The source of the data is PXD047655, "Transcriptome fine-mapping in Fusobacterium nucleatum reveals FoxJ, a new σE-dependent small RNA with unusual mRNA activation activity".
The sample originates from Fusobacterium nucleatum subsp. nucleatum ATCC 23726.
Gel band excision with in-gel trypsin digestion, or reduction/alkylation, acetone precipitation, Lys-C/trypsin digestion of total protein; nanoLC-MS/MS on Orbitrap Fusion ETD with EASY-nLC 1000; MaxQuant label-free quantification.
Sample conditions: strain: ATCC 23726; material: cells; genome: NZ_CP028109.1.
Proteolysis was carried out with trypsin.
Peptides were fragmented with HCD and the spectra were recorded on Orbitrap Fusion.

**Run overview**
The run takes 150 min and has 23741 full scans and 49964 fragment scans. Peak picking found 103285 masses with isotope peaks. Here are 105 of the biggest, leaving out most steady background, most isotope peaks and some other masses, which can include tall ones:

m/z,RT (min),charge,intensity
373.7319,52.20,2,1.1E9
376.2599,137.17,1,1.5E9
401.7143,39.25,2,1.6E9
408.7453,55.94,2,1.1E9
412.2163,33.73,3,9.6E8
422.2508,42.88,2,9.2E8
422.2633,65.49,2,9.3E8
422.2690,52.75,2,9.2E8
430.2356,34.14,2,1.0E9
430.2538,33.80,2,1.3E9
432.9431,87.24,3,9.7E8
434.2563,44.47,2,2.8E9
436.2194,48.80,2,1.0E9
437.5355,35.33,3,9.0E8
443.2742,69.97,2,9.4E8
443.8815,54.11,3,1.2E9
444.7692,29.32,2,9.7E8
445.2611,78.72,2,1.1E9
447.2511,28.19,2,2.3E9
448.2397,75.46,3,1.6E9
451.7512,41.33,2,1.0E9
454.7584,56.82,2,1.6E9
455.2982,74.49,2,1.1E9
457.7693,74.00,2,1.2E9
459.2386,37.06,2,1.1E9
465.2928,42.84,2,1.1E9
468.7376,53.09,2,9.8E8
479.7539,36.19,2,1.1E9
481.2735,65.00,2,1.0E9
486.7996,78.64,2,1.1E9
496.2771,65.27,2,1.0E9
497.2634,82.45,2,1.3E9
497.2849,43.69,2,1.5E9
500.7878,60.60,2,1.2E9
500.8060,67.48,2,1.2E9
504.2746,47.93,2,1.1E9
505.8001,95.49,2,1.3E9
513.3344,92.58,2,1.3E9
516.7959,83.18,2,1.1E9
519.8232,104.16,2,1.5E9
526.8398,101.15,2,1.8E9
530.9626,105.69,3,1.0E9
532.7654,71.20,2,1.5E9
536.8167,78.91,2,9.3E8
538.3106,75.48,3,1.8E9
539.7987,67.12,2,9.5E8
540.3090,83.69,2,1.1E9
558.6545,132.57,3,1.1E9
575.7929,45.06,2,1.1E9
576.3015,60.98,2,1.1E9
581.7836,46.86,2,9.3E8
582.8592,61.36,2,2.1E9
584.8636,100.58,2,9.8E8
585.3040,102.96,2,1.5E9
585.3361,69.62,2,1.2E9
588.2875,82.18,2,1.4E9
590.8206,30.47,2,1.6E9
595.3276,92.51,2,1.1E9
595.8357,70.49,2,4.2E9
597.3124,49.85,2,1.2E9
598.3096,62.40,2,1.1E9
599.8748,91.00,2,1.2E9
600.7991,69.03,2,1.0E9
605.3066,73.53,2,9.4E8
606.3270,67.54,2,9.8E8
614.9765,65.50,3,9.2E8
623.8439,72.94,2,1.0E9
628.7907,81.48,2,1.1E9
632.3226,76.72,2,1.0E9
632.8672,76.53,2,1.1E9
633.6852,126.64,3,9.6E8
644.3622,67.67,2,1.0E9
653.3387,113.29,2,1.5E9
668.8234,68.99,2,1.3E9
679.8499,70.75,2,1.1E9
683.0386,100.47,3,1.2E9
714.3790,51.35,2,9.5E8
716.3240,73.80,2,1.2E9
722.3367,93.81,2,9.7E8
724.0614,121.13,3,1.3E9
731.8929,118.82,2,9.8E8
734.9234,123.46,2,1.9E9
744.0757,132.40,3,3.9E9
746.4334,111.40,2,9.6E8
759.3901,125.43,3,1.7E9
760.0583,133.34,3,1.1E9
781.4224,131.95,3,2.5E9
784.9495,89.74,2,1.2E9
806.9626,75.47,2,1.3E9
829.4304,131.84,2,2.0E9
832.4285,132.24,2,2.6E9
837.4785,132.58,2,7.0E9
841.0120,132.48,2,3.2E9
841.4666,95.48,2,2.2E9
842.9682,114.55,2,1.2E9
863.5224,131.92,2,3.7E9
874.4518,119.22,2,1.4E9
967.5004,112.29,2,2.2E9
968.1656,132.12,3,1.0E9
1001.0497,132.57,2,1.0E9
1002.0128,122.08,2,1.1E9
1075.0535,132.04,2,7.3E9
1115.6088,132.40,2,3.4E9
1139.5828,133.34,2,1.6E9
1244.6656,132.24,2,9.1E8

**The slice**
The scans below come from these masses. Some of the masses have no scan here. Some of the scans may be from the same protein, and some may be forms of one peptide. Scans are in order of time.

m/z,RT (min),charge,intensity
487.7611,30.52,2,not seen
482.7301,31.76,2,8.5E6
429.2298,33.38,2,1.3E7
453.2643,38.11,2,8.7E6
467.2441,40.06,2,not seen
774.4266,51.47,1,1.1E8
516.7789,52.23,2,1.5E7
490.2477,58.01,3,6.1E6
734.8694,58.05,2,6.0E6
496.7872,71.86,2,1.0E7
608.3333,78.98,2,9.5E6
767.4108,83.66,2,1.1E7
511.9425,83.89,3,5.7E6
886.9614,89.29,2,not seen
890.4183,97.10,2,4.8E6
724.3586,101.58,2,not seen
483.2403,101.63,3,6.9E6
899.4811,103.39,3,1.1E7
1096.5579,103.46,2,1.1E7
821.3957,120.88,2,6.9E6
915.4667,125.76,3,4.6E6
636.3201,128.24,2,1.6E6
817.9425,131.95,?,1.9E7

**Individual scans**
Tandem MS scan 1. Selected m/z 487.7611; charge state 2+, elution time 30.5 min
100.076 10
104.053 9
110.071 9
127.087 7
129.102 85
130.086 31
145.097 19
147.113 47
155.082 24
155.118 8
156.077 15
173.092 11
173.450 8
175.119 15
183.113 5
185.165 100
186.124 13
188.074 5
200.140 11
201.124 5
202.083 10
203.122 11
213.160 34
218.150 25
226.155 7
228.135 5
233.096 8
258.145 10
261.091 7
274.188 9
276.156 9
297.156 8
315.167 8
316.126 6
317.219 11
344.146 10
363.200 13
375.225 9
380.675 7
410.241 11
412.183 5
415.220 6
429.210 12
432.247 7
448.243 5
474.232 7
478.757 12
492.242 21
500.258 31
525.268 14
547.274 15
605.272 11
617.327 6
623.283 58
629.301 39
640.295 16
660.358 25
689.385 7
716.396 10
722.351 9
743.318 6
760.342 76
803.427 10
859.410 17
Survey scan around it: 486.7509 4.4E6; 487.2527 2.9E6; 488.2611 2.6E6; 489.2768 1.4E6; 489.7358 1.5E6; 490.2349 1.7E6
Likeliest peptide: EGKLDDVAK
P(correct): 99%
Other contenders: none in contention
Peak labels:
100.076 10 n/a
104.053 9 n/a
110.071 9 n/a
127.087 7 n/a
129.102 85 y1-H2O
130.086 31 y1-NH3
145.097 19 n/a
147.113 47 y1
155.082 24 n/a
155.118 8 n/a
156.077 15 n/a
173.092 11 n/a
173.450 8 n/a
175.119 15 n/a
183.113 5 n/a
185.165 100 n/a
186.124 13 n/a
188.074 5 n/a
200.140 11 y2-H2O
201.124 5 y2-NH3
202.083 10 n/a
203.122 11 n/a
213.160 34 n/a
218.150 25 y2
226.155 7 n/a
228.135 5 n/a
233.096 8 n/a
258.145 10 n/a
261.091 7 n/a
274.188 9 n/a
276.156 9 n/a
297.156 8 b3-H2O
315.167 8 b3
316.126 6 n/a
317.219 11 y3
344.146 10 LDD internal
363.200 13 n/a
375.225 9 n/a
380.675 7 n/a
410.241 11 b4-H2O
412.183 5 n/a
415.220 6 y4-NH3
429.210 12 n/a
432.247 7 y4
448.243 5 n/a
474.232 7 n/a
478.757 12 prec-H2O(2+)
492.242 21 n/a
500.258 31 n/a
525.268 14 b5-H2O
547.274 15 y5
605.272 11 n/a
617.327 6 n/a
623.283 58 n/a
629.301 39 n/a
640.295 16 b6-H2O
660.358 25 y6
689.385 7 n/a
716.396 10 n/a
722.351 9 n/a
743.318 6 n/a
760.342 76 n/a
803.427 10 n/a
859.410 17 n/a
Probably mixed in: IVMESTRH, 2+, precursor 486.75. Ions: 156.08 y1, 213.16 b2, 500.26 y4, 629.30 y5, 760.34 y6, 859.41 y7

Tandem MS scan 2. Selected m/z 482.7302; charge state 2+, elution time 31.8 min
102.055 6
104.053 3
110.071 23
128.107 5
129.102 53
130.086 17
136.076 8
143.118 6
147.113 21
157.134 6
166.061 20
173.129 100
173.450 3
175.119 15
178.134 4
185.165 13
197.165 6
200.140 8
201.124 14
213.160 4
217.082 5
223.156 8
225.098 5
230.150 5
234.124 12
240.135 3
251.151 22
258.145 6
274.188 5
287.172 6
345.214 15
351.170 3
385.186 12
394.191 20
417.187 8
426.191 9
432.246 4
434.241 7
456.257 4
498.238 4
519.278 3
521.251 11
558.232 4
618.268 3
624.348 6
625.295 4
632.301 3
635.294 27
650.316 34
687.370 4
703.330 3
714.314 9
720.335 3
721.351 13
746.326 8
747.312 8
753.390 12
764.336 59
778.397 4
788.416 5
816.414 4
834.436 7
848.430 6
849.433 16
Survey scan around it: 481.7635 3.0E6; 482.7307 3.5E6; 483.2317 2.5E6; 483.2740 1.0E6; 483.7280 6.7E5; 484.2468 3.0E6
Likeliest peptide: SIENSC(cam)VR
P(correct): 98%
Other contenders: none in contention
Peak labels:
102.055 6 E immonium
104.053 3 n/a
110.071 23 n/a
128.107 5 n/a
129.102 53 n/a
130.086 17 n/a
136.076 8 n/a
143.118 6 n/a
147.113 21 n/a
157.134 6 n/a
166.061 20 n/a
173.129 100 a2
173.450 3 n/a
175.119 15 y1
178.134 4 n/a
185.165 13 n/a
197.165 6 n/a
200.140 8 n/a
201.124 14 b2
213.160 4 n/a
217.082 5 n/a
223.156 8 n/a
225.098 5 n/a
230.150 5 n/a
234.124 12 n/a
240.135 3 n/a
251.151 22 n/a
258.145 6 n/a
274.188 5 y2
287.172 6 n/a
345.214 15 n/a
351.170 3 n/a
385.186 12 n/a
394.191 20 n/a
417.187 8 n/a
426.191 9 n/a
432.246 4 n/a
434.241 7 n/a
456.257 4 n/a
498.238 4 n/a
519.278 3 n/a
521.251 11 y4
558.232 4 n/a
618.268 3 y5-NH3
624.348 6 n/a
625.295 4 n/a
632.301 3 n/a
635.294 27 y5
650.316 34 n/a
687.370 4 n/a
703.330 3 n/a
714.314 9 n/a
720.335 3 n/a
721.351 13 n/a
746.326 8 y6-H2O
747.312 8 y6-NH3
753.390 12 n/a
764.336 59 y6
778.397 4 n/a
788.416 5 n/a
816.414 4 n/a
834.436 7 n/a
848.430 6 n/a
849.433 16 n/a

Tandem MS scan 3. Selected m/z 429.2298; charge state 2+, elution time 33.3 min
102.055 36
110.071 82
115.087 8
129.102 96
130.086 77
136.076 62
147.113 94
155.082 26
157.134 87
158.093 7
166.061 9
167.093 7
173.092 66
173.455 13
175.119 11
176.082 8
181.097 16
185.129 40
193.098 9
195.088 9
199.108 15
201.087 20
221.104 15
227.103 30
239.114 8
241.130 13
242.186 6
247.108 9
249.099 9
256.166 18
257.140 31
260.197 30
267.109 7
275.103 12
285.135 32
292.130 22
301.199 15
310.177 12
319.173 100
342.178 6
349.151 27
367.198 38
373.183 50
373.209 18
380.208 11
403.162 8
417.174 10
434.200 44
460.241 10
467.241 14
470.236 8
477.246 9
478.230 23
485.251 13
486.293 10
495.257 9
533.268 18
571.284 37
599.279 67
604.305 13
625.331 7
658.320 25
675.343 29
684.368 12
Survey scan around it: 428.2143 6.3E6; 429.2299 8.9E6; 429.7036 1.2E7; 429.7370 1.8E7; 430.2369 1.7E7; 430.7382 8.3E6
Likeliest peptide: HFISPEK
P(correct): 98%
Other contenders: none in contention
Peak labels:
102.055 36 E immonium
110.071 82 H immonium
115.087 8 n/a
129.102 96 y1-H2O
130.086 77 y1-NH3
136.076 62 n/a
147.113 94 y1
155.082 26 n/a
157.134 87 n/a
158.093 7 n/a
166.061 9 n/a
167.093 7 n/a
173.092 66 n/a
173.455 13 n/a
175.119 11 n/a
176.082 8 n/a
181.097 16 n/a
185.129 40 n/a
193.098 9 n/a
195.088 9 n/a
199.108 15 n/a
201.087 20 n/a
221.104 15 n/a
227.103 30 n/a
239.114 8 n/a
241.130 13 n/a
242.186 6 n/a
247.108 9 n/a
249.099 9 n/a
256.166 18 n/a
257.140 31 a2
260.197 30 n/a
267.109 7 n/a
275.103 12 n/a
285.135 32 b2
292.130 22 n/a
301.199 15 n/a
310.177 12 n/a
319.173 100 n/a
342.178 6 n/a
349.151 27 n/a
367.198 38 n/a
373.183 50 n/a
373.209 18 y3
380.208 11 b3-H2O
403.162 8 n/a
417.174 10 n/a
434.200 44 n/a
460.241 10 y4
467.241 14 b4-H2O
470.236 8 n/a
477.246 9 n/a
478.230 23 n/a
485.251 13 b4
486.293 10 n/a
495.257 9 n/a
533.268 18 n/a
571.284 37 n/a
599.279 67 n/a
604.305 13 n/a
625.331 7 n/a
658.320 25 n/a
675.343 29 n/a
684.368 12 n/a

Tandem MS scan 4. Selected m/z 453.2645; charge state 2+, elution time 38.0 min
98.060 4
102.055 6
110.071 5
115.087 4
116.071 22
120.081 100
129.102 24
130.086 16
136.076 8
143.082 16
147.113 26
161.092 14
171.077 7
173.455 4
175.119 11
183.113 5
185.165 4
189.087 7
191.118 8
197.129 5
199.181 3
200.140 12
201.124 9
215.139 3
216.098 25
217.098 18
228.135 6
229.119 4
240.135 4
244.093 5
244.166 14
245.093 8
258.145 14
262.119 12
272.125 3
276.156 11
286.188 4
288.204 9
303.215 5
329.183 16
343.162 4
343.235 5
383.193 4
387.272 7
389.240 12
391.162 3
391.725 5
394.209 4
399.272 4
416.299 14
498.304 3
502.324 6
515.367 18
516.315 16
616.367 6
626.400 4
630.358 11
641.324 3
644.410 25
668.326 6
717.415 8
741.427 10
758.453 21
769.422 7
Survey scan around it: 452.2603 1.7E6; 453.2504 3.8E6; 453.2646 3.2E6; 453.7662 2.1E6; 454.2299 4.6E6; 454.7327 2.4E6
Likeliest peptide: FNEVIRK
P(correct): 99%
Other contenders: none in contention
Peak labels:
98.060 4 n/a
102.055 6 E immonium
110.071 5 n/a
115.087 4 n/a
116.071 22 n/a
120.081 100 F immonium
129.102 24 y1-H2O
130.086 16 y1-NH3
136.076 8 n/a
143.082 16 n/a
147.113 26 y1
161.092 14 n/a
171.077 7 n/a
173.455 4 n/a
175.119 11 n/a
183.113 5 n/a
185.165 4 n/a
189.087 7 n/a
191.118 8 n/a
197.129 5 n/a
199.181 3 n/a
200.140 12 n/a
201.124 9 n/a
215.139 3 n/a
216.098 25 n/a
217.098 18 n/a
228.135 6 n/a
229.119 4 n/a
240.135 4 n/a
244.093 5 n/a
244.166 14 n/a
245.093 8 b2-NH3
258.145 14 n/a
262.119 12 b2
272.125 3 n/a
276.156 11 n/a
286.188 4 y2-NH3
288.204 9 n/a
303.215 5 y2
329.183 16 n/a
343.162 4 NEV internal
343.235 5 n/a
383.193 4 n/a
387.272 7 n/a
389.240 12 n/a
391.162 3 b3
391.725 5 n/a
394.209 4 n/a
399.272 4 y3-NH3
416.299 14 y3
498.304 3 EVIR internal
502.324 6 n/a
515.367 18 y4
516.315 16 n/a
616.367 6 n/a
626.400 4 y5-H2O
630.358 11 n/a
641.324 3 n/a
644.410 25 y5
668.326 6 n/a
717.415 8 n/a
741.427 10 y6-NH3
758.453 21 y6
769.422 7 n/a
Probably mixed in: STTNIIEK, 2+, precursor 453.25. Ions: 189.09 b2, 276.16 y2, 389.24 y3, 502.32 y4, 616.37 y5, 717.42 y6

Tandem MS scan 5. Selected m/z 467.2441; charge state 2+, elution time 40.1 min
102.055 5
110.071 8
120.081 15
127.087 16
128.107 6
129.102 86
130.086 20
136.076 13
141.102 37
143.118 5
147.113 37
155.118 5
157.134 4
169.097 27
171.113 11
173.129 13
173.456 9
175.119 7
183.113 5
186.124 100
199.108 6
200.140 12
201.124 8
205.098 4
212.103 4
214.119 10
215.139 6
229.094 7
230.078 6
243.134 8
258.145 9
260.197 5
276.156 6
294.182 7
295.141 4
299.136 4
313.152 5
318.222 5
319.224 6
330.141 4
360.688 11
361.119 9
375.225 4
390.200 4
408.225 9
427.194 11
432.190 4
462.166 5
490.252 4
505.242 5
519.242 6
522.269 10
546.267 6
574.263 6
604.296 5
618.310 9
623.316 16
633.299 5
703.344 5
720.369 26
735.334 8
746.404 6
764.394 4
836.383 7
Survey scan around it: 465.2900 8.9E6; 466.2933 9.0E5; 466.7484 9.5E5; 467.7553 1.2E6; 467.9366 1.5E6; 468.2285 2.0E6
Likeliest peptide: NVPTNNFK
P(correct): 99%
Other contenders: none in contention
Peak labels:
102.055 5 n/a
110.071 8 n/a
120.081 15 F immonium
127.087 16 n/a
128.107 6 n/a
129.102 86 y1-H2O
130.086 20 y1-NH3
136.076 13 n/a
141.102 37 n/a
143.118 5 n/a
147.113 37 y1
155.118 5 n/a
157.134 4 n/a
169.097 27 n/a
171.113 11 n/a
173.129 13 n/a
173.456 9 n/a
175.119 7 n/a
183.113 5 n/a
186.124 100 a2
199.108 6 n/a
200.140 12 n/a
201.124 8 n/a
205.098 4 n/a
212.103 4 n/a
214.119 10 b2
215.139 6 n/a
229.094 7 n/a
230.078 6 n/a
243.134 8 n/a
258.145 9 n/a
260.197 5 n/a
276.156 6 n/a
294.182 7 y2
295.141 4 PTN-H2O internal
299.136 4 n/a
313.152 5 PTN internal
318.222 5 n/a
319.224 6 n/a
330.141 4 TNN internal
360.688 11 y6(2+)
361.119 9 n/a
375.225 4 n/a
390.200 4 n/a
408.225 9 y3
427.194 11 PTNN internal
432.190 4 n/a
462.166 5 n/a
490.252 4 n/a
505.242 5 y4-NH3
519.242 6 n/a
522.269 10 y4
546.267 6 n/a
574.263 6 PTNNF internal
604.296 5 n/a
618.310 9 n/a
623.316 16 y5
633.299 5 n/a
703.344 5 y6-NH3
720.369 26 y6
735.334 8 n/a
746.404 6 n/a
764.394 4 n/a
836.383 7 n/a
Probably mixed in: VTMNDVEK, 2+, precursor 468.23. Ions: 201.12 b2, 276.16 y2, 375.23 y3, 490.25 y4, 604.30 y5, 735.33 y6, 836.38 y7

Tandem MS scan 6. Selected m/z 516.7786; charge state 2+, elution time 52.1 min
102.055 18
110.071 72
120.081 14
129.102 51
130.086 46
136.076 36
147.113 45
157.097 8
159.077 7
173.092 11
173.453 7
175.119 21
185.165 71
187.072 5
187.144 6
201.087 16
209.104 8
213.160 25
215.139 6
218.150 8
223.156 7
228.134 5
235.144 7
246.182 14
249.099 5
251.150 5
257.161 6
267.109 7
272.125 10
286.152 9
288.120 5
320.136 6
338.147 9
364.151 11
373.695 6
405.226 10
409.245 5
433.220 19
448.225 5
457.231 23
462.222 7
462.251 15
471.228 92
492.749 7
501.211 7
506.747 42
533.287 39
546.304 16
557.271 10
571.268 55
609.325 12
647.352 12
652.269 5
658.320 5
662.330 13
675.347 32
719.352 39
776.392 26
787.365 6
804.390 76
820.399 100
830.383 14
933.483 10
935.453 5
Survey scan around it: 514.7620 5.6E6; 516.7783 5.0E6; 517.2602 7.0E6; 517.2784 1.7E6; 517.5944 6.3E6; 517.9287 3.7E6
Likeliest peptide: VLTGEAGMVR
P(correct): 99%
Other contenders: none in contention
Peak labels:
102.055 18 E immonium
110.071 72 n/a
120.081 14 n/a
129.102 51 n/a
130.086 46 n/a
136.076 36 n/a
147.113 45 n/a
157.097 8 n/a
159.077 7 n/a
173.092 11 n/a
173.453 7 n/a
175.119 21 y1
185.165 71 a2
187.072 5 n/a
187.144 6 n/a
201.087 16 n/a
209.104 8 n/a
213.160 25 b2
215.139 6 n/a
218.150 8 n/a
223.156 7 n/a
228.134 5 n/a
235.144 7 n/a
246.182 14 n/a
249.099 5 n/a
251.150 5 n/a
257.161 6 y2-NH3
267.109 7 n/a
272.125 10 n/a
286.152 9 n/a
288.120 5 TGE internal
320.136 6 n/a
338.147 9 n/a
364.151 11 n/a
373.695 6 n/a
405.226 10 y3
409.245 5 n/a
433.220 19 n/a
448.225 5 n/a
457.231 23 n/a
462.222 7 n/a
462.251 15 y4
471.228 92 n/a
492.749 7 n/a
501.211 7 n/a
506.747 42 n/a
533.287 39 y5
546.304 16 n/a
557.271 10 n/a
571.268 55 n/a
609.325 12 n/a
647.352 12 n/a
652.269 5 n/a
658.320 5 n/a
662.330 13 y6
675.347 32 n/a
719.352 39 y7
776.392 26 n/a
787.365 6 n/a
804.390 76 n/a
820.399 100 y8
830.383 14 n/a
933.483 10 y9
935.453 5 n/a
Probably mixed in: REFIEEHAEYVK, 3+, precursor 517.26. Ions: 147.11 y1, 246.18 y2, 286.15 b2, 409.25 y3, 433.22 b3, 546.30 b4, 609.33 y5, 675.35 b5, 804.39 b6

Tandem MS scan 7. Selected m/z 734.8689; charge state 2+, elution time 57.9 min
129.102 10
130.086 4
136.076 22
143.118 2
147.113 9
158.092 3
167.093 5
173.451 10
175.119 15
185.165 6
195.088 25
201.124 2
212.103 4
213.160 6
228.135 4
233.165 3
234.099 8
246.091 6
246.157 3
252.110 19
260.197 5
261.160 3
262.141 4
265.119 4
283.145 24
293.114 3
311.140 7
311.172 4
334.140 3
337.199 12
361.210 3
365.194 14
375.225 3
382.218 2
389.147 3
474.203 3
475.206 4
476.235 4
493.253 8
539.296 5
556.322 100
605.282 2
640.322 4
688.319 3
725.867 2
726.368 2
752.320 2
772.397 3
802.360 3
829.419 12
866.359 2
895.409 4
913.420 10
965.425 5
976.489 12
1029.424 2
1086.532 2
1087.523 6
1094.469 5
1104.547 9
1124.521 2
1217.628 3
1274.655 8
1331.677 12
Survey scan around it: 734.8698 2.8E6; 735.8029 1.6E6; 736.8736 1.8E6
Likeliest peptide: HGGIQFGTDPNVAR
P(correct): 99%
Other contenders: none in contention
Peak labels:
129.102 10 n/a
130.086 4 n/a
136.076 22 n/a
143.118 2 n/a
147.113 9 n/a
158.092 3 y1-NH3
167.093 5 a2
173.451 10 n/a
175.119 15 y1
185.165 6 n/a
195.088 25 b2
201.124 2 n/a
212.103 4 PN internal
213.160 6 n/a
228.135 4 GGI internal
233.165 3 n/a
234.099 8 b3-H2O
246.091 6 n/a
246.157 3 y2
252.110 19 b3
260.197 5 n/a
261.160 3 n/a
262.141 4 n/a
265.119 4 n/a
283.145 24 n/a
293.114 3 n/a
311.140 7 n/a
311.172 4 PNV internal
334.140 3 n/a
337.199 12 a4
361.210 3 n/a
365.194 14 b4
375.225 3 n/a
382.218 2 n/a
389.147 3 n/a
474.203 3 n/a
475.206 4 n/a
476.235 4 n/a
493.253 8 b5
539.296 5 y5-NH3
556.322 100 y5
605.282 2 n/a
640.322 4 b6
688.319 3 n/a
725.867 2 prec-H2O(2+)
726.368 2 prec-H2O(2+) M+1
752.320 2 n/a
772.397 3 y7
802.360 3 n/a
829.419 12 y8
866.359 2 n/a
895.409 4 b9-H2O
913.420 10 b9
965.425 5 n/a
976.489 12 y9
1029.424 2 n/a
1086.532 2 y10-H2O
1087.523 6 y10-NH3
1094.469 5 n/a
1104.547 9 y10
1124.521 2 b11
1217.628 3 y11
1274.655 8 y12
1331.677 12 y13

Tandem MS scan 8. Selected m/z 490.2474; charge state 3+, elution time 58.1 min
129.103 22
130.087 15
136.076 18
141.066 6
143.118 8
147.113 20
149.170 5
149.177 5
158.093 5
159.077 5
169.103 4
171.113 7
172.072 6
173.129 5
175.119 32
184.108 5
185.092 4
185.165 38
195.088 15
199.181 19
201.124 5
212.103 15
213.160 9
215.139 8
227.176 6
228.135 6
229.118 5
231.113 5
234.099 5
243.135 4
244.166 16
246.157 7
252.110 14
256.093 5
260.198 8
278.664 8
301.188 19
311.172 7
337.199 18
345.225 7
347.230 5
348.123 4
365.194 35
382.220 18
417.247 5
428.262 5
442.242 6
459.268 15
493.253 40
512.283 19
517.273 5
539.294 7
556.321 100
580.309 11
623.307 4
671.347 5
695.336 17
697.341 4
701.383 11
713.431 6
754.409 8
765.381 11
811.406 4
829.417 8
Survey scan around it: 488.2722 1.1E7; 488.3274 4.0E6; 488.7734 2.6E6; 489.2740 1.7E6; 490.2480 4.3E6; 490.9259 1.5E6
Same neutral mass as scan 7, at another charge and at about the same time. The peaks in common include that scan's b2, b3, b4, b5, y1, y2, y5 and y8.
Likeliest peptide: HGGIQFGTDPNVAR
P(correct): 99%
Other contenders: none in contention
Peak labels:
129.103 22 n/a
130.087 15 n/a
136.076 18 n/a
141.066 6 GT-H2O internal
143.118 8 GI-CO internal
147.113 20 n/a
149.170 5 n/a
149.177 5 n/a
158.093 5 y1-NH3
159.077 5 GT internal
169.103 4 n/a
171.113 7 GI internal
172.072 6 n/a
173.129 5 n/a
175.119 32 y1
184.108 5 PN-CO internal
185.092 4 n/a
185.165 38 n/a
195.088 15 b2
199.181 19 n/a
201.124 5 n/a
212.103 15 PN internal
213.160 9 n/a
215.139 8 n/a
227.176 6 n/a
228.135 6 GGI internal
229.118 5 n/a
231.113 5 n/a
234.099 5 b3-H2O
243.135 4 n/a
244.166 16 n/a
246.157 7 y2
252.110 14 b3
256.093 5 n/a
260.198 8 n/a
278.664 8 y5(2+)
301.188 19 n/a
311.172 7 PNV internal
337.199 18 a4
345.225 7 y3
347.230 5 n/a
348.123 4 n/a
365.194 35 b4
382.220 18 n/a
417.247 5 n/a
428.262 5 n/a
442.242 6 y4-NH3
459.268 15 y4
493.253 40 b5
512.283 19 n/a
517.273 5 n/a
539.294 7 y5-NH3
556.321 100 y5
580.309 11 n/a
623.307 4 n/a
671.347 5 y6
695.336 17 n/a
697.341 4 b7
701.383 11 n/a
713.431 6 n/a
754.409 8 n/a
765.381 11 n/a
811.406 4 y8-H2O
829.417 8 y8

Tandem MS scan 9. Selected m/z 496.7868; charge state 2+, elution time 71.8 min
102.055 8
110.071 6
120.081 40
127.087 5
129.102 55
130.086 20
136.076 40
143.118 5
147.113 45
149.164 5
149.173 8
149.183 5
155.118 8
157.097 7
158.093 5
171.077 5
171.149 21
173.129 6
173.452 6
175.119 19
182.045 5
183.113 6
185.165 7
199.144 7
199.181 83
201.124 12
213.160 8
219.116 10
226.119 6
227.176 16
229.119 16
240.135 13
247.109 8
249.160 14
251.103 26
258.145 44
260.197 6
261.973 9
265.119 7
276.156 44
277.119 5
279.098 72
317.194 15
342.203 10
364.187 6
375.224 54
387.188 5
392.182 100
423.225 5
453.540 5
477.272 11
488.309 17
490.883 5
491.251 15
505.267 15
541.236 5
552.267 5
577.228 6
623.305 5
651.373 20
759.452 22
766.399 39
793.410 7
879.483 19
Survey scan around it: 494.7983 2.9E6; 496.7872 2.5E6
Likeliest peptide: ILDYIVEK
P(correct): 99%
Other contenders: none in contention
Peak labels:
102.055 8 E immonium
110.071 6 n/a
120.081 40 n/a
127.087 5 n/a
129.102 55 y1-H2O
130.086 20 y1-NH3
136.076 40 Y immonium
143.118 5 n/a
147.113 45 y1
149.164 5 n/a
149.173 8 n/a
149.183 5 n/a
155.118 8 n/a
157.097 7 n/a
158.093 5 n/a
171.077 5 n/a
171.149 21 n/a
173.129 6 n/a
173.452 6 n/a
175.119 19 n/a
182.045 5 n/a
183.113 6 n/a
185.165 7 IV-CO internal
199.144 7 n/a
199.181 83 a2
201.124 12 LD-CO internal
213.160 8 IV internal
219.116 10 n/a
226.119 6 n/a
227.176 16 b2
229.119 16 LD internal
240.135 13 n/a
247.109 8 n/a
249.160 14 n/a
251.103 26 DY-CO internal
258.145 44 y2-H2O
260.197 6 n/a
261.973 9 n/a
265.119 7 n/a
276.156 44 y2
277.119 5 n/a
279.098 72 DY internal
317.194 15 n/a
342.203 10 b3
364.187 6 n/a
375.224 54 y3
387.188 5 n/a
392.182 100 LDY internal
423.225 5 n/a
453.540 5 n/a
477.272 11 a4
488.309 17 y4
490.883 5 n/a
491.251 15 DYIV internal
505.267 15 b4
541.236 5 n/a
552.267 5 n/a
577.228 6 n/a
623.305 5 n/a
651.373 20 y5
759.452 22 n/a
766.399 39 y6
793.410 7 n/a
879.483 19 y7

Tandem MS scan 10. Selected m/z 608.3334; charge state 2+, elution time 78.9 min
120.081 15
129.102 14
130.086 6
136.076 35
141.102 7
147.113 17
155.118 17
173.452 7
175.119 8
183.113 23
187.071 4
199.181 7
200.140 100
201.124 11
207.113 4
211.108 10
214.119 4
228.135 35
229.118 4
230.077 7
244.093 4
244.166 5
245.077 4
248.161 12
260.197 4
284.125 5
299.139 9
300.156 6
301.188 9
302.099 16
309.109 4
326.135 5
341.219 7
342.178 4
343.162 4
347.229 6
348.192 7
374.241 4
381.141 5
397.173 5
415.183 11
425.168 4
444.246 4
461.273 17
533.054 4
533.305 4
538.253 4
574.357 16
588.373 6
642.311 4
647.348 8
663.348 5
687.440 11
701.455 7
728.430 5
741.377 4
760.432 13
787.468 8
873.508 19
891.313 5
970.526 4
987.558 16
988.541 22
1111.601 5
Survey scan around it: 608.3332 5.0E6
Likeliest peptide: NLDGEILNVTK
P(correct): 99%
Other contenders: none in contention
Peak labels:
120.081 15 n/a
129.102 14 y1-H2O
130.086 6 y1-NH3
136.076 35 n/a
141.102 7 n/a
147.113 17 y1
155.118 17 n/a
173.452 7 n/a
175.119 8 n/a
183.113 23 VT-H2O internal
187.071 4 GE internal
199.181 7 n/a
200.140 100 a2
201.124 11 VT internal
207.113 4 n/a
211.108 10 b2-NH3
214.119 4 NV internal
228.135 35 b2
229.118 4 LD internal
230.077 7 n/a
244.093 4 n/a
244.166 5 n/a
245.077 4 n/a
248.161 12 y2
260.197 4 n/a
284.125 5 n/a
299.139 9 n/a
300.156 6 GEI internal
301.188 9 n/a
302.099 16 DGE internal
309.109 4 n/a
326.135 5 b3-NH3
341.219 7 ILN internal
342.178 4 n/a
343.162 4 b3
347.229 6 y3
348.192 7 n/a
374.241 4 n/a
381.141 5 n/a
397.173 5 n/a
415.183 11 LDGE internal
425.168 4 n/a
444.246 4 y4-NH3
461.273 17 y4
533.054 4 n/a
533.305 4 n/a
538.253 4 n/a
574.357 16 y5
588.373 6 n/a
642.311 4 b6
647.348 8 n/a
663.348 5 n/a
687.440 11 y6
701.455 7 n/a
728.430 5 n/a
741.377 4 n/a
760.432 13 n/a
787.468 8 n/a
873.508 19 y8
891.313 5 n/a
970.526 4 y9-H2O
987.558 16 n/a
988.541 22 y9
1111.601 5 n/a

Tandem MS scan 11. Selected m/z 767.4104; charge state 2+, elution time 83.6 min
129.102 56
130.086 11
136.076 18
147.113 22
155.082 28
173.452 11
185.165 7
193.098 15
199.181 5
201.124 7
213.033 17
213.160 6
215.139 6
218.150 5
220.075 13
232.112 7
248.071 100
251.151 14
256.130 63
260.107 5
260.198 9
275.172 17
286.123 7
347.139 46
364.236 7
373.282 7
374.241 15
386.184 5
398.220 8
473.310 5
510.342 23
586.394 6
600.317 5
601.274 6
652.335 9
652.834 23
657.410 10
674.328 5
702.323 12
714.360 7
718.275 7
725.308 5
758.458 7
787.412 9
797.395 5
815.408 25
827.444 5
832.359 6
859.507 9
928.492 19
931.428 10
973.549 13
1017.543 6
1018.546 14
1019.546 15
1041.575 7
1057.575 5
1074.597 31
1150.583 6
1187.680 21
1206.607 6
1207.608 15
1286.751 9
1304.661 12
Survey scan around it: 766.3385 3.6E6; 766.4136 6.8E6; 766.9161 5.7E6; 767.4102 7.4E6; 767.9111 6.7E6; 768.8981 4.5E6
Likeliest peptide: SC(cam)VLTNTTFHLIK
P(correct): 99%
Other contenders: none in contention
Peak labels:
129.102 56 y1-H2O
130.086 11 y1-NH3
136.076 18 n/a
147.113 22 y1
155.082 28 n/a
173.452 11 n/a
185.165 7 n/a
193.098 15 n/a
199.181 5 n/a
201.124 7 n/a
213.033 17 n/a
213.160 6 n/a
215.139 6 n/a
218.150 5 n/a
220.075 13 a2
232.112 7 n/a
248.071 100 b2
251.151 14 n/a
256.130 63 n/a
260.107 5 n/a
260.198 9 y2
275.172 17 n/a
286.123 7 n/a
347.139 46 b3
364.236 7 HLI internal
373.282 7 y3
374.241 15 n/a
386.184 5 TFH internal
398.220 8 FHL internal
473.310 5 n/a
510.342 23 y4
586.394 6 n/a
600.317 5 n/a
601.274 6 n/a
652.335 9 n/a
652.834 23 n/a
657.410 10 y5
674.328 5 n/a
702.323 12 n/a
714.360 7 n/a
718.275 7 n/a
725.308 5 n/a
758.458 7 y6
787.412 9 n/a
797.395 5 n/a
815.408 25 n/a
827.444 5 n/a
832.359 6 n/a
859.507 9 y7
928.492 19 n/a
931.428 10 n/a
973.549 13 y8
1017.543 6 n/a
1018.546 14 n/a
1019.546 15 n/a
1041.575 7 n/a
1057.575 5 y9-NH3
1074.597 31 y9
1150.583 6 n/a
1187.680 21 y10
1206.607 6 n/a
1207.608 15 n/a
1286.751 9 y11
1304.661 12 n/a

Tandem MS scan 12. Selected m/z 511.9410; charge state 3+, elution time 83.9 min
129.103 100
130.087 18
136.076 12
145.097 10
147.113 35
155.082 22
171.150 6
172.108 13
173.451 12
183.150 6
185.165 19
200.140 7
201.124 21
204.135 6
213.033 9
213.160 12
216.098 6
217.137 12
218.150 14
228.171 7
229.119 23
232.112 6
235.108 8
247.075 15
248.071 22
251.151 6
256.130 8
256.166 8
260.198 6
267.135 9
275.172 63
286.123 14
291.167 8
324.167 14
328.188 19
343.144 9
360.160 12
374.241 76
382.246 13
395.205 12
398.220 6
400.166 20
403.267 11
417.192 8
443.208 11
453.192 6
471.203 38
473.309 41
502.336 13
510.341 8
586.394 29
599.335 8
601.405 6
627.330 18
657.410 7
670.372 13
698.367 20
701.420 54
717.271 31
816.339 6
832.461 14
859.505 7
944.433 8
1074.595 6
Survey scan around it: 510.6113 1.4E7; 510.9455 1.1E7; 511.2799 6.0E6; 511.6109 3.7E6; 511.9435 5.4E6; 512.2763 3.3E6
The same neutral mass as scan 11, in a different charge state and at about the same time. The peaks in common include that scan's b2, y1, y2, y4, y5, y7 and y9.
Likeliest peptide: SC(cam)VLTNTTFHLIK
P(correct): 90%
Other contenders: none in contention
Peak labels:
129.103 100 y1-H2O
130.087 18 y1-NH3
136.076 12 n/a
145.097 10 n/a
147.113 35 y1
155.082 22 n/a
171.150 6 n/a
172.108 13 n/a
173.451 12 n/a
183.150 6 n/a
185.165 19 n/a
200.140 7 n/a
201.124 21 n/a
204.135 6 n/a
213.033 9 n/a
213.160 12 n/a
216.098 6 n/a
217.137 12 n/a
218.150 14 n/a
228.171 7 n/a
229.119 23 n/a
232.112 6 n/a
235.108 8 n/a
247.075 15 n/a
248.071 22 b2
251.151 6 n/a
256.130 8 n/a
256.166 8 n/a
260.198 6 y2
267.135 9 n/a
275.172 63 n/a
286.123 14 n/a
291.167 8 n/a
324.167 14 n/a
328.188 19 n/a
343.144 9 n/a
360.160 12 n/a
374.241 76 n/a
382.246 13 n/a
395.205 12 n/a
398.220 6 n/a
400.166 20 n/a
403.267 11 n/a
417.192 8 n/a
443.208 11 n/a
453.192 6 n/a
471.203 38 n/a
473.309 41 n/a
502.336 13 n/a
510.341 8 y4
586.394 29 n/a
599.335 8 n/a
601.405 6 n/a
627.330 18 n/a
657.410 7 y5
670.372 13 n/a
698.367 20 n/a
701.420 54 n/a
717.271 31 n/a
816.339 6 n/a
832.461 14 n/a
859.505 7 y7
944.433 8 n/a
1074.595 6 y9

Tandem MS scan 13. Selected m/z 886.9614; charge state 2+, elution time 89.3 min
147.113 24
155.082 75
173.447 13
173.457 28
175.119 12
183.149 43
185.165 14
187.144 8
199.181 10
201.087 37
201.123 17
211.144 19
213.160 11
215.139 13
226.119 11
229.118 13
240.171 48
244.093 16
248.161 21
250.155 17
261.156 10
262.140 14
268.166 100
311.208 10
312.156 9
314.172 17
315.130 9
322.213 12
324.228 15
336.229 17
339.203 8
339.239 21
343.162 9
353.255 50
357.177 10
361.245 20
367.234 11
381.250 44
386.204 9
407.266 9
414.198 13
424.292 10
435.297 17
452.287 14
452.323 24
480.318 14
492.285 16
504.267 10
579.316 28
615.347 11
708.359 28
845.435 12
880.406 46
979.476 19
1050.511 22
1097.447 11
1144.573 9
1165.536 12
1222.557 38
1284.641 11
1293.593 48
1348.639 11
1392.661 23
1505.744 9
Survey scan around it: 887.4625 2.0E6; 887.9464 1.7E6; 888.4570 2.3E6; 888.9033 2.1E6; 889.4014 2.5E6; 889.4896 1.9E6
Likeliest peptide: GPILVAGDAVGDESMLTK
P(correct): 99%
Other contenders: none in contention
Peak labels:
147.113 24 y1
155.082 75 b2
173.447 13 n/a
173.457 28 n/a
175.119 12 n/a
183.149 43 PI-CO internal
185.165 14 LV-CO internal
187.144 8 LT-CO internal
199.181 10 n/a
201.087 37 n/a
201.123 17 n/a
211.144 19 PI internal
213.160 11 LV internal
215.139 13 LT internal
226.119 11 n/a
229.118 13 n/a
240.171 48 a3
244.093 16 AGD internal
248.161 21 y2
250.155 17 b3-H2O
261.156 10 n/a
262.140 14 n/a
268.166 100 b3
311.208 10 n/a
312.156 9 n/a
314.172 17 n/a
315.130 9 AGDA internal
322.213 12 n/a
324.228 15 PIL internal
336.229 17 n/a
339.203 8 n/a
339.239 21 n/a
343.162 9 VAGD internal
353.255 50 a4
357.177 10 n/a
361.245 20 y3
367.234 11 n/a
381.250 44 b4
386.204 9 n/a
407.266 9 n/a
414.198 13 n/a
424.292 10 n/a
435.297 17 n/a
452.287 14 n/a
452.323 24 a5
480.318 14 b5
492.285 16 y4
504.267 10 n/a
579.316 28 y5
615.347 11 n/a
708.359 28 y6
845.435 12 n/a
880.406 46 y8
979.476 19 y9
1050.511 22 y10
1097.447 11 n/a
1144.573 9 n/a
1165.536 12 y11
1222.557 38 y12
1284.641 11 n/a
1293.593 48 y13
1348.639 11 n/a
1392.661 23 y14
1505.744 9 y15
Probably mixed in: EALLGM(ox)DALNQVEIDK, 2+, precursor 887.95. Ions: 201.09 b2, 262.14 y2, 314.17 b3, 504.27 y4, 845.44 y7, 1348.64 y12

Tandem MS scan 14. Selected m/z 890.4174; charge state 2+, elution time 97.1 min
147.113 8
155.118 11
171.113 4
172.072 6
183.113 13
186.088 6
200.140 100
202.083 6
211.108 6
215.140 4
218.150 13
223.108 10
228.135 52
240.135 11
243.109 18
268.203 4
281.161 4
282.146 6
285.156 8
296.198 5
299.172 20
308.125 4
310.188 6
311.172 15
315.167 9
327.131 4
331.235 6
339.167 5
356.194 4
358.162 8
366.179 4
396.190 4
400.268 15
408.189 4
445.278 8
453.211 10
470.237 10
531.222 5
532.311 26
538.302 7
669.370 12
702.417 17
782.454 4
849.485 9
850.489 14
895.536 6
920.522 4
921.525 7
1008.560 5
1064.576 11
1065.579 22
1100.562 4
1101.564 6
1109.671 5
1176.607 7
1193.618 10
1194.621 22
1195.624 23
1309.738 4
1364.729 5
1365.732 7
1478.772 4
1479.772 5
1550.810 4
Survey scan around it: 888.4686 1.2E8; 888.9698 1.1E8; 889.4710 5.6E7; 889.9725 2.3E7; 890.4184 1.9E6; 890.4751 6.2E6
Likeliest peptide: SYGYNLDVENIYAMK
P(correct): 60%
Other contenders: something unlisted [40%]
Peak labels:
147.113 8 y1
155.118 11 n/a
171.113 4 n/a
172.072 6 n/a
183.113 13 n/a
186.088 6 n/a
200.140 100 n/a
202.083 6 n/a
211.108 6 n/a
215.140 4 n/a
218.150 13 n/a
223.108 10 a2
228.135 52 n/a
240.135 11 n/a
243.109 18 n/a
268.203 4 n/a
281.161 4 n/a
282.146 6 n/a
285.156 8 n/a
296.198 5 n/a
299.172 20 n/a
308.125 4 b3
310.188 6 n/a
311.172 15 n/a
315.167 9 n/a
327.131 4 n/a
331.235 6 n/a
339.167 5 n/a
356.194 4 n/a
358.162 8 n/a
366.179 4 n/a
396.190 4 n/a
400.268 15 n/a
408.189 4 n/a
445.278 8 n/a
453.211 10 n/a
470.237 10 n/a
531.222 5 n/a
532.311 26 n/a
538.302 7 n/a
669.370 12 n/a
702.417 17 n/a
782.454 4 n/a
849.485 9 n/a
850.489 14 n/a
895.536 6 n/a
920.522 4 n/a
921.525 7 n/a
1008.560 5 n/a
1064.576 11 n/a
1065.579 22 n/a
1100.562 4 n/a
1101.564 6 n/a
1109.671 5 n/a
1176.607 7 n/a
1193.618 10 n/a
1194.621 22 n/a
1195.624 23 y10
1309.738 4 n/a
1364.729 5 n/a
1365.732 7 n/a
1478.772 4 n/a
1479.772 5 n/a
1550.810 4 n/a

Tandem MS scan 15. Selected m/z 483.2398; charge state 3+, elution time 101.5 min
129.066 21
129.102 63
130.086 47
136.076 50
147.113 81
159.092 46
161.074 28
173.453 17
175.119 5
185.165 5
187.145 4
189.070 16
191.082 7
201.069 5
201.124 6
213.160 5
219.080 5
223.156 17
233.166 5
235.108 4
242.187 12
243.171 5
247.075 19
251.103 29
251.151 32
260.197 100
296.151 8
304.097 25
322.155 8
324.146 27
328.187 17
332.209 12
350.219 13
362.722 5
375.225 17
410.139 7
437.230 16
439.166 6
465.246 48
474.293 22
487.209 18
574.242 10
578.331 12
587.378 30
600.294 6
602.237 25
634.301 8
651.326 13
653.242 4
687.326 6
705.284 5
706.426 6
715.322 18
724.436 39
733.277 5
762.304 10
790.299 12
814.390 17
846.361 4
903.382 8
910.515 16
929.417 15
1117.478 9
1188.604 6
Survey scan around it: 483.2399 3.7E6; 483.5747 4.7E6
Likeliest peptide: AGMDYWHLVDLK
P(correct): 99%
Other contenders: none in contention
Peak labels:
129.066 21 b2
129.102 63 y1-H2O
130.086 47 y1-NH3
136.076 50 Y immonium
147.113 81 y1
159.092 46 W immonium
161.074 28 GM-CO internal
173.453 17 n/a
175.119 5 n/a
185.165 5 LV-CO internal
187.145 4 n/a
189.070 16 GM internal
191.082 7 n/a
201.069 5 n/a
201.124 6 n/a
213.160 5 LV internal
219.080 5 MD-CO internal
223.156 17 HL-CO internal
233.166 5 n/a
235.108 4 n/a
242.187 12 y2-H2O
243.171 5 y2-NH3
247.075 19 MD internal
251.103 29 n/a
251.151 32 HL internal
260.197 100 y2
296.151 8 WH-CO internal
304.097 25 GMD internal
322.155 8 n/a
324.146 27 WH internal
328.187 17 LVD internal
332.209 12 n/a
350.219 13 HLV internal
362.722 5 y6(2+)
375.225 17 y3
410.139 7 MDY internal
437.230 16 WHL internal
439.166 6 n/a
465.246 48 HLVD internal
474.293 22 y4
487.209 18 YWH internal
574.242 10 n/a
578.331 12 n/a
587.378 30 y5
600.294 6 YWHL internal
602.237 25 DYWH internal
634.301 8 n/a
651.326 13 y10-H2O(2+)
653.242 4 n/a
687.326 6 n/a
705.284 5 n/a
706.426 6 y6-H2O
715.322 18 n/a
724.436 39 y6
733.277 5 n/a
762.304 10 n/a
790.299 12 n/a
814.390 17 n/a
846.361 4 n/a
903.382 8 n/a
910.515 16 y7
929.417 15 n/a
1117.478 9 n/a
1188.604 6 y9

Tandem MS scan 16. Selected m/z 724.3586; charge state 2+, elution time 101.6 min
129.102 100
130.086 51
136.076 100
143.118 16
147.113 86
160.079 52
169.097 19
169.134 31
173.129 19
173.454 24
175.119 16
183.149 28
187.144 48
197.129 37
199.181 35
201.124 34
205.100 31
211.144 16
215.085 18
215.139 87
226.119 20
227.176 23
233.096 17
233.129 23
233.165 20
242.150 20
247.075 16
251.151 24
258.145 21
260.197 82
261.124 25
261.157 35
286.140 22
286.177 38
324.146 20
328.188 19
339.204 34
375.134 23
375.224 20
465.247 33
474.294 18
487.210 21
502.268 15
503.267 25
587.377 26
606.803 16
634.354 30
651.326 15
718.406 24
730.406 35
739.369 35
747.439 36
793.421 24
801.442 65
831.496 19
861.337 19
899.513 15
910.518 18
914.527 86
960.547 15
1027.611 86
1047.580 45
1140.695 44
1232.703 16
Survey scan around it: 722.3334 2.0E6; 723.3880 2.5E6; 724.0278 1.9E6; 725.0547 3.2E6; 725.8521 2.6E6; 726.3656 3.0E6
Same neutral mass as scan 15, at another charge and at about the same time. Shared peaks include scan 15's y1, y2, y3, y4, y5 and y7.
Likeliest peptide: AGMDYWHLVDLK
P(correct): 99%
Other contenders: none in contention
Peak labels:
129.102 100 y1-H2O
130.086 51 y1-NH3
136.076 100 Y immonium
143.118 16 n/a
147.113 86 y1
160.079 52 n/a
169.097 19 n/a
169.134 31 n/a
173.129 19 n/a
173.454 24 n/a
175.119 16 n/a
183.149 28 n/a
187.144 48 n/a
197.129 37 n/a
199.181 35 n/a
201.124 34 n/a
205.100 31 n/a
211.144 16 n/a
215.085 18 n/a
215.139 87 n/a
226.119 20 n/a
227.176 23 n/a
233.096 17 n/a
233.129 23 n/a
233.165 20 n/a
242.150 20 n/a
247.075 16 n/a
251.151 24 n/a
258.145 21 n/a
260.197 82 y2
261.124 25 n/a
261.157 35 n/a
286.140 22 n/a
286.177 38 n/a
324.146 20 n/a
328.188 19 LVD internal
339.204 34 n/a
375.134 23 b4
375.224 20 y3
465.247 33 HLVD internal
474.294 18 y4
487.210 21 YWH internal
502.268 15 n/a
503.267 25 n/a
587.377 26 y5
606.803 16 n/a
634.354 30 n/a
651.326 15 y10-H2O(2+)
718.406 24 n/a
730.406 35 n/a
739.369 35 n/a
747.439 36 n/a
793.421 24 n/a
801.442 65 n/a
831.496 19 n/a
861.337 19 b7
899.513 15 n/a
910.518 18 y7
914.527 86 n/a
960.547 15 n/a
1027.611 86 n/a
1047.580 45 n/a
1140.695 44 n/a
1232.703 16 n/a
Probably mixed in: MTSGLNNSDLIILAARPAMGK, 3+, precursor 725.05. Ions: 233.10 b2, 503.27 y5, 730.41 y7, 801.44 y8, 914.53 y9, 1027.61 y10, 1140.70 y11

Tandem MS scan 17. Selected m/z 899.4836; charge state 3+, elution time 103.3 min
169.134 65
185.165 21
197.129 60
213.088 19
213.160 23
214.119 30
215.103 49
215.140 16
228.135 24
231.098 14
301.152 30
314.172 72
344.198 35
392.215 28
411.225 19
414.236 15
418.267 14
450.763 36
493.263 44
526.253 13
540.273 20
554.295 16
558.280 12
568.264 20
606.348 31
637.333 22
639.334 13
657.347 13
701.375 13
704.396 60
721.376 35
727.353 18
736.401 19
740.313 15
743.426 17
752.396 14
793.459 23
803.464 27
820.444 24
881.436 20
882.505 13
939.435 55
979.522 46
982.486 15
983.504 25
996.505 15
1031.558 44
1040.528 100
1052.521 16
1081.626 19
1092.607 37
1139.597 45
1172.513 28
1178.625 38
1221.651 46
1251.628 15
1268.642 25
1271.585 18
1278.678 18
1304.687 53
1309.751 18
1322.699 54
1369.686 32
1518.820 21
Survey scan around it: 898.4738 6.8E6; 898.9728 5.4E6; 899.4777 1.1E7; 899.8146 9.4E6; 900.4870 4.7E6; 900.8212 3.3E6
Likeliest peptide: AGVITTLHGEIETPVFMPVGTQATVK
P(correct): 90%
Other contenders: none in contention
Peak labels:
169.134 65 n/a
185.165 21 n/a
197.129 60 n/a
213.088 19 n/a
213.160 23 n/a
214.119 30 n/a
215.103 49 n/a
215.140 16 n/a
228.135 24 b3
231.098 14 n/a
301.152 30 TQA internal
314.172 72 n/a
344.198 35 PVF internal
392.215 28 n/a
411.225 19 n/a
414.236 15 n/a
418.267 14 y4
450.763 36 y9(2+)
493.263 44 n/a
526.253 13 n/a
540.273 20 n/a
554.295 16 PVGTQA internal
558.280 12 n/a
568.264 20 n/a
606.348 31 n/a
637.333 22 n/a
639.334 13 n/a
657.347 13 n/a
701.375 13 b14-H2O(2+)
704.396 60 y7
721.376 35 n/a
727.353 18 n/a
736.401 19 n/a
740.313 15 n/a
743.426 17 n/a
752.396 14 n/a
793.459 23 b8
803.464 27 y8
820.444 24 n/a
881.436 20 n/a
882.505 13 y9-H2O
939.435 55 n/a
979.522 46 b10
982.486 15 n/a
983.504 25 n/a
996.505 15 n/a
1031.558 44 y10
1040.528 100 n/a
1052.521 16 n/a
1081.626 19 n/a
1092.607 37 b11
1139.597 45 n/a
1172.513 28 n/a
1178.625 38 y11
1221.651 46 b12
1251.628 15 n/a
1268.642 25 n/a
1271.585 18 n/a
1278.678 18 n/a
1304.687 53 b13-H2O
1309.751 18 n/a
1322.699 54 b13
1369.686 32 n/a
1518.820 21 b15
Probably mixed in: VDVLTEVGYVDITGTSK, 2+, precursor 898.47. Ions: 215.10 b2, 314.17 b3, 392.22 y4, 493.26 y5, 606.35 y6, 657.35 b6, 721.38 y7, 820.44 y8, 983.50 y9, 1040.53 y10, 1139.60 y11, 1268.64 y12, 1369.69 y13

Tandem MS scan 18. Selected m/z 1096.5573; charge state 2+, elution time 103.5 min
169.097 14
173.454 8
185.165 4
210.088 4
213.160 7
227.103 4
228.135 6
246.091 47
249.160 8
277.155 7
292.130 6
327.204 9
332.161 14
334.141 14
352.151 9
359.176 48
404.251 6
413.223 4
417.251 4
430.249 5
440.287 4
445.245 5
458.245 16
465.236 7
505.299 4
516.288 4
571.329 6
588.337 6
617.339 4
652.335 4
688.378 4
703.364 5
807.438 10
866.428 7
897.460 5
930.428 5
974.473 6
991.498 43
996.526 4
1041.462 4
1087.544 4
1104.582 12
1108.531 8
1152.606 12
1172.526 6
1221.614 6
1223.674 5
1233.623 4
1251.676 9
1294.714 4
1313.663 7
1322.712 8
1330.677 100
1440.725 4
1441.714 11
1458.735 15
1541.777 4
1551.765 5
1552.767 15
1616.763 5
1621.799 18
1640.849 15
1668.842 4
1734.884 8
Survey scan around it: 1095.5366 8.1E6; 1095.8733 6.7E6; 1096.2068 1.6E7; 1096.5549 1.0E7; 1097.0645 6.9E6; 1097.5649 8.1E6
Likeliest peptide: MNIVLYQPEIPYNTGNIGR
P(correct): 90%
Other contenders: none in contention
Peak labels:
169.097 14 n/a
173.454 8 n/a
185.165 4 IV-CO internal
210.088 4 n/a
213.160 7 IV internal
227.103 4 PE internal
228.135 6 NI internal
246.091 47 b2
249.160 8 LY-CO internal
277.155 7 LY internal
292.130 6 YQ internal
327.204 9 NIV internal
332.161 14 n/a
334.141 14 n/a
352.151 9 n/a
359.176 48 b3
404.251 6 n/a
413.223 4 n/a
417.251 4 n/a
430.249 5 a4
440.287 4 NIVL internal
445.245 5 n/a
458.245 16 b4
465.236 7 n/a
505.299 4 n/a
516.288 4 y5
571.329 6 b5
588.337 6 n/a
617.339 4 y6
652.335 4 n/a
688.378 4 n/a
703.364 5 n/a
807.438 10 n/a
866.428 7 n/a
897.460 5 n/a
930.428 5 n/a
974.473 6 y9-NH3
991.498 43 y9
996.526 4 n/a
1041.462 4 n/a
1087.544 4 n/a
1104.582 12 y10
1108.531 8 n/a
1152.606 12 n/a
1172.526 6 n/a
1221.614 6 n/a
1223.674 5 n/a
1233.623 4 y11
1251.676 9 n/a
1294.714 4 n/a
1313.663 7 y12-NH3
1322.712 8 n/a
1330.677 100 y12
1440.725 4 y13-H2O
1441.714 11 y13-NH3
1458.735 15 y13
1541.777 4 n/a
1551.765 5 n/a
1552.767 15 n/a
1616.763 5 n/a
1621.799 18 y14
1640.849 15 n/a
1668.842 4 n/a
1734.884 8 y15
Probably mixed in: STYLVSRPTFVAC(cam)SVPAYLNQYDM(ox)TSGLK, 3+, precursor 1095.54. Ions: 352.15 b3, 404.25 y4, 465.24 b4, 505.30 y5, 652.34 y6, 807.44 b7, 930.43 y8, 1152.61 b10, 1172.53 y10, 1251.68 b11, 1322.71 b12, 1616.76 y14, 1668.84 b15

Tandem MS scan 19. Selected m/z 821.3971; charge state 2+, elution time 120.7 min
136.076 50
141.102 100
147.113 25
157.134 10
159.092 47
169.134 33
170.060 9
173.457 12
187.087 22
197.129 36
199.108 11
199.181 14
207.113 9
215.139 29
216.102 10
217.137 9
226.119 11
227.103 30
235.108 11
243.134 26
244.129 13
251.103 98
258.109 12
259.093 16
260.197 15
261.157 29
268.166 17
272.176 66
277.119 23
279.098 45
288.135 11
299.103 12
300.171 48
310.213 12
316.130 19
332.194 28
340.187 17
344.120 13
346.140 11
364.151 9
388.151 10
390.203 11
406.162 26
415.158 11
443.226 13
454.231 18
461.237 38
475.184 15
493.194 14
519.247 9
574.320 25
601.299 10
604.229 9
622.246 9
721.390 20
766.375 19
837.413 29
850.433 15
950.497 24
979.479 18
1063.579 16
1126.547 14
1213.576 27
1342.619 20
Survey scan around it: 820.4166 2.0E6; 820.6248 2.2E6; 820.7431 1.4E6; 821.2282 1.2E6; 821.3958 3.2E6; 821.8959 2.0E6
Likeliest peptide: IWESFEEFLEANK
P(correct): 99%
Other contenders: none in contention
Peak labels:
136.076 50 n/a
141.102 100 n/a
147.113 25 y1
157.134 10 n/a
159.092 47 W immonium
169.134 33 n/a
170.060 9 n/a
173.457 12 n/a
187.087 22 n/a
197.129 36 n/a
199.108 11 n/a
199.181 14 n/a
207.113 9 n/a
215.139 29 n/a
216.102 10 n/a
217.137 9 n/a
226.119 11 n/a
227.103 30 n/a
235.108 11 n/a
243.134 26 n/a
244.129 13 y2-NH3
251.103 98 n/a
258.109 12 n/a
259.093 16 n/a
260.197 15 n/a
261.157 29 y2
268.166 17 n/a
272.176 66 a2
277.119 23 n/a
279.098 45 n/a
288.135 11 n/a
299.103 12 n/a
300.171 48 b2
310.213 12 n/a
316.130 19 n/a
332.194 28 y3
340.187 17 n/a
344.120 13 n/a
346.140 11 ESF-H2O internal
364.151 9 ESF internal
388.151 10 FEE-H2O internal
390.203 11 EFL internal
406.162 26 FEE internal
415.158 11 n/a
443.226 13 y4-H2O
454.231 18 n/a
461.237 38 y4
475.184 15 n/a
493.194 14 ESFE internal
519.247 9 EEFL internal
574.320 25 y5
601.299 10 n/a
604.229 9 n/a
622.246 9 n/a
721.390 20 y6
766.375 19 n/a
837.413 29 n/a
850.433 15 y7
950.497 24 n/a
979.479 18 y8
1063.579 16 n/a
1126.547 14 y9
1213.576 27 y10
1342.619 20 y11

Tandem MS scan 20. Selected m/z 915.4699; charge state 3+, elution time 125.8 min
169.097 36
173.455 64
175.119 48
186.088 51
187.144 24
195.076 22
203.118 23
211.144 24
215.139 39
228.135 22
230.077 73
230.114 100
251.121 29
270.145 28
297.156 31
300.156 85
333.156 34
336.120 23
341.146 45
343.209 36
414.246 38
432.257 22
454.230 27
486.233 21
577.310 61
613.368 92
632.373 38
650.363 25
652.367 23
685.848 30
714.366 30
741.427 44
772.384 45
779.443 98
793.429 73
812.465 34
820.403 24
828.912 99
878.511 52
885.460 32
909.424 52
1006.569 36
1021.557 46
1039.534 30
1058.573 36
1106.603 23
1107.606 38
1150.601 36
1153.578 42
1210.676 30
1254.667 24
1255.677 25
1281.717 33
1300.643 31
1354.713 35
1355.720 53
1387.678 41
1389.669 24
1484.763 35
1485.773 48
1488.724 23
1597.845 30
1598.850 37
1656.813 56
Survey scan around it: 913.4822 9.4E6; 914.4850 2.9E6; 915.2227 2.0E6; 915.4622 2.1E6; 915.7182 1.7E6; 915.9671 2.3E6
Likeliest peptide: FMNWDRPILTDSGGFQVFSLGSLR selected as M+1
P(correct): 90%
Other contenders: none in contention
Peak labels:
169.097 36 n/a
173.455 64 n/a
175.119 48 y1
186.088 51 n/a
187.144 24 n/a
195.076 22 n/a
203.118 23 n/a
211.144 24 n/a
215.139 39 n/a
228.135 22 n/a
230.077 73 n/a
230.114 100 n/a
251.121 29 a2
270.145 28 n/a
297.156 31 n/a
300.156 85 n/a
333.156 34 n/a
336.120 23 n/a
341.146 45 n/a
343.209 36 n/a
414.246 38 y4-H2O
432.257 22 y4
454.230 27 n/a
486.233 21 n/a
577.310 61 n/a
613.368 92 n/a
632.373 38 y6
650.363 25 n/a
652.367 23 n/a
685.848 30 n/a
714.366 30 n/a
741.427 44 n/a
772.384 45 n/a
779.443 98 y7
793.429 73 n/a
812.465 34 n/a
820.403 24 n/a
828.912 99 n/a
878.511 52 y8
885.460 32 n/a
909.424 52 n/a
1006.569 36 y9
1021.557 46 n/a
1039.534 30 n/a
1058.573 36 n/a
1106.603 23 n/a
1107.606 38 n/a
1150.601 36 n/a
1153.578 42 n/a
1210.676 30 n/a
1254.667 24 n/a
1255.677 25 n/a
1281.717 33 n/a
1300.643 31 n/a
1354.713 35 y13
1355.720 53 y13 M+1
1387.678 41 n/a
1389.669 24 b11
1484.763 35 n/a
1485.773 48 n/a
1488.724 23 n/a
1597.845 30 n/a
1598.850 37 n/a
1656.813 56 n/a

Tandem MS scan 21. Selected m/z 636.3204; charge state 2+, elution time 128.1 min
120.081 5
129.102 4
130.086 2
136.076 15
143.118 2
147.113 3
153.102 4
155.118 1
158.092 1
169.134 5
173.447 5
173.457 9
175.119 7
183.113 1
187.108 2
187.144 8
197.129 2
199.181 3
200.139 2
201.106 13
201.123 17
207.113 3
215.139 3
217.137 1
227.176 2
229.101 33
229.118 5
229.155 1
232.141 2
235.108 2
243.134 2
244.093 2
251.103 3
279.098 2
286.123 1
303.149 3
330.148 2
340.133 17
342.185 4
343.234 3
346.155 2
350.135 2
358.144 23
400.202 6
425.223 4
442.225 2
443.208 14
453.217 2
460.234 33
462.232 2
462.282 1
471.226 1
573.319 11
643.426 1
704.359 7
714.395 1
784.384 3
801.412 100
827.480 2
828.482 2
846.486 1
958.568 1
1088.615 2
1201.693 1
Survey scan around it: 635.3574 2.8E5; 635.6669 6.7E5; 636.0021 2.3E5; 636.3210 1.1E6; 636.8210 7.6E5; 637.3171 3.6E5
Likeliest peptide: C(pyrocam)ITIPMIPMGR
P(correct): 70%
Other contenders: something unlisted [30%]
Peak labels:
120.081 5 n/a
129.102 4 n/a
130.086 2 n/a
136.076 15 n/a
143.118 2 n/a
147.113 3 n/a
153.102 4 n/a
155.118 1 n/a
158.092 1 y1-NH3
169.134 5 n/a
173.447 5 n/a
173.457 9 n/a
175.119 7 y1
183.113 1 n/a
187.108 2 n/a
187.144 8 IT-CO internal
197.129 2 IT-H2O internal
199.181 3 n/a
200.139 2 n/a
201.106 13 n/a
201.123 17 n/a
207.113 3 n/a
215.139 3 IT internal
217.137 1 n/a
227.176 2 n/a
229.101 33 a2
229.118 5 n/a
229.155 1 n/a
232.141 2 y2
235.108 2 n/a
243.134 2 n/a
244.093 2 n/a
251.103 3 n/a
279.098 2 n/a
286.123 1 PMG internal
303.149 3 n/a
330.148 2 a3
340.133 17 b3-H2O
342.185 4 IPM internal
343.234 3 n/a
346.155 2 y3-NH3
350.135 2 n/a
358.144 23 b3
400.202 6 n/a
425.223 4 n/a
442.225 2 y4-H2O
443.208 14 y4-NH3
453.217 2 b4-H2O
460.234 33 y4
462.232 2 n/a
462.282 1 n/a
471.226 1 b4
573.319 11 y5
643.426 1 n/a
704.359 7 y6
714.395 1 n/a
784.384 3 y7-NH3
801.412 100 y7
827.480 2 n/a
828.482 2 n/a
846.486 1 n/a
958.568 1 n/a
1088.615 2 n/a
1201.693 1 n/a

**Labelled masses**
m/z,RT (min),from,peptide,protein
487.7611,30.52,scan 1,EGKLDDVAK,phosphoserine phosphatase (Q8RH24)
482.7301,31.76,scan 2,SIENSC(cam)VR,phosphoserine phosphatase (Q8RH24)
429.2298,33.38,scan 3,HFISPEK,tgt
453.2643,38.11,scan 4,FNEVIRK,phosphoserine phosphatase (Q8RH24)
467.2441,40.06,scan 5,NVPTNNFK,a variant or close relative of phosphoserine phosphatase (Q8RH24)
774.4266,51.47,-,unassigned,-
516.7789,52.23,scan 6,VLTGEAGMVR,phosphoserine phosphatase (Q8RH24)
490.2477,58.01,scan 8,HGGIQFGTDPNVAR,pyrD
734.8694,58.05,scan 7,HGGIQFGTDPNVAR,pyrD
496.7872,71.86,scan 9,ILDYIVEK,tgt
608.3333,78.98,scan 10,NLDGEILNVTK,phosphoserine phosphatase (Q8RH24)
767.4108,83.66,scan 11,SC(cam)VLTNTTFHLIK,Putative tRNA (cytidine(34)-2'-O)-methyltransferase (D5RDS6)
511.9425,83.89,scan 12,SC(cam)VLTNTTFHLIK,Putative tRNA (cytidine(34)-2'-O)-methyltransferase (D5RDS6)
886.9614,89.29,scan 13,GPILVAGDAVGDESMLTK,phosphoserine phosphatase (Q8RH24)
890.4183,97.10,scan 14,SYGYNLDVENIYAMK (uncertain),"phosphoserine phosphatase (Q8RH24), if the peptide is right"
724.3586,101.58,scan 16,AGMDYWHLVDLK,Putative tRNA (cytidine(34)-2'-O)-methyltransferase (D5RDS6)
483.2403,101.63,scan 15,AGMDYWHLVDLK,Putative tRNA (cytidine(34)-2'-O)-methyltransferase (D5RDS6)
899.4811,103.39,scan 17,AGVITTLHGEIETPVFMPVGTQATVK,tgt
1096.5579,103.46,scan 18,MNIVLYQPEIPYNTGNIGR,Putative tRNA (cytidine(34)-2'-O)-methyltransferase (D5RDS6)
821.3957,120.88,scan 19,IWESFEEFLEANK,Putative tRNA (cytidine(34)-2'-O)-methyltransferase (D5RDS6)
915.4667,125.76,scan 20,FMNWDRPILTDSGGFQVFSLGSLR selected as M+1,tgt
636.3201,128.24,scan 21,C(pyrocam)ITIPMIPMGR (uncertain),"Putative tRNA (cytidine(34)-2'-O)-methyltransferase (D5RDS6), if the peptide is right"
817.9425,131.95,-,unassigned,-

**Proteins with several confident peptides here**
- Scans 1, 2, 4, 5, 6, 10 and 13: 7 peptides of phosphoserine phosphatase (FN0091, Q8RH24) or of its close relatives. Scan 14 may belong here too.
- Scans 3, 9, 17 and 20: 4 peptides of Queuine tRNA-ribosyltransferase (tgt, Q8RDN0). These scans cover residues 18-43, 83-106, 124-130 and 232-239 of its 373 residues.
- Scans 11, 12, 15, 16, 18 and 19: 4 peptides of Putative tRNA (cytidine(34)-2'-O)-methyltransferase (HMPREF0397_1361, D5RDS6). These scans cover residues 1-32 and 46-70 of its 150 residues. Scan 21 may belong here too.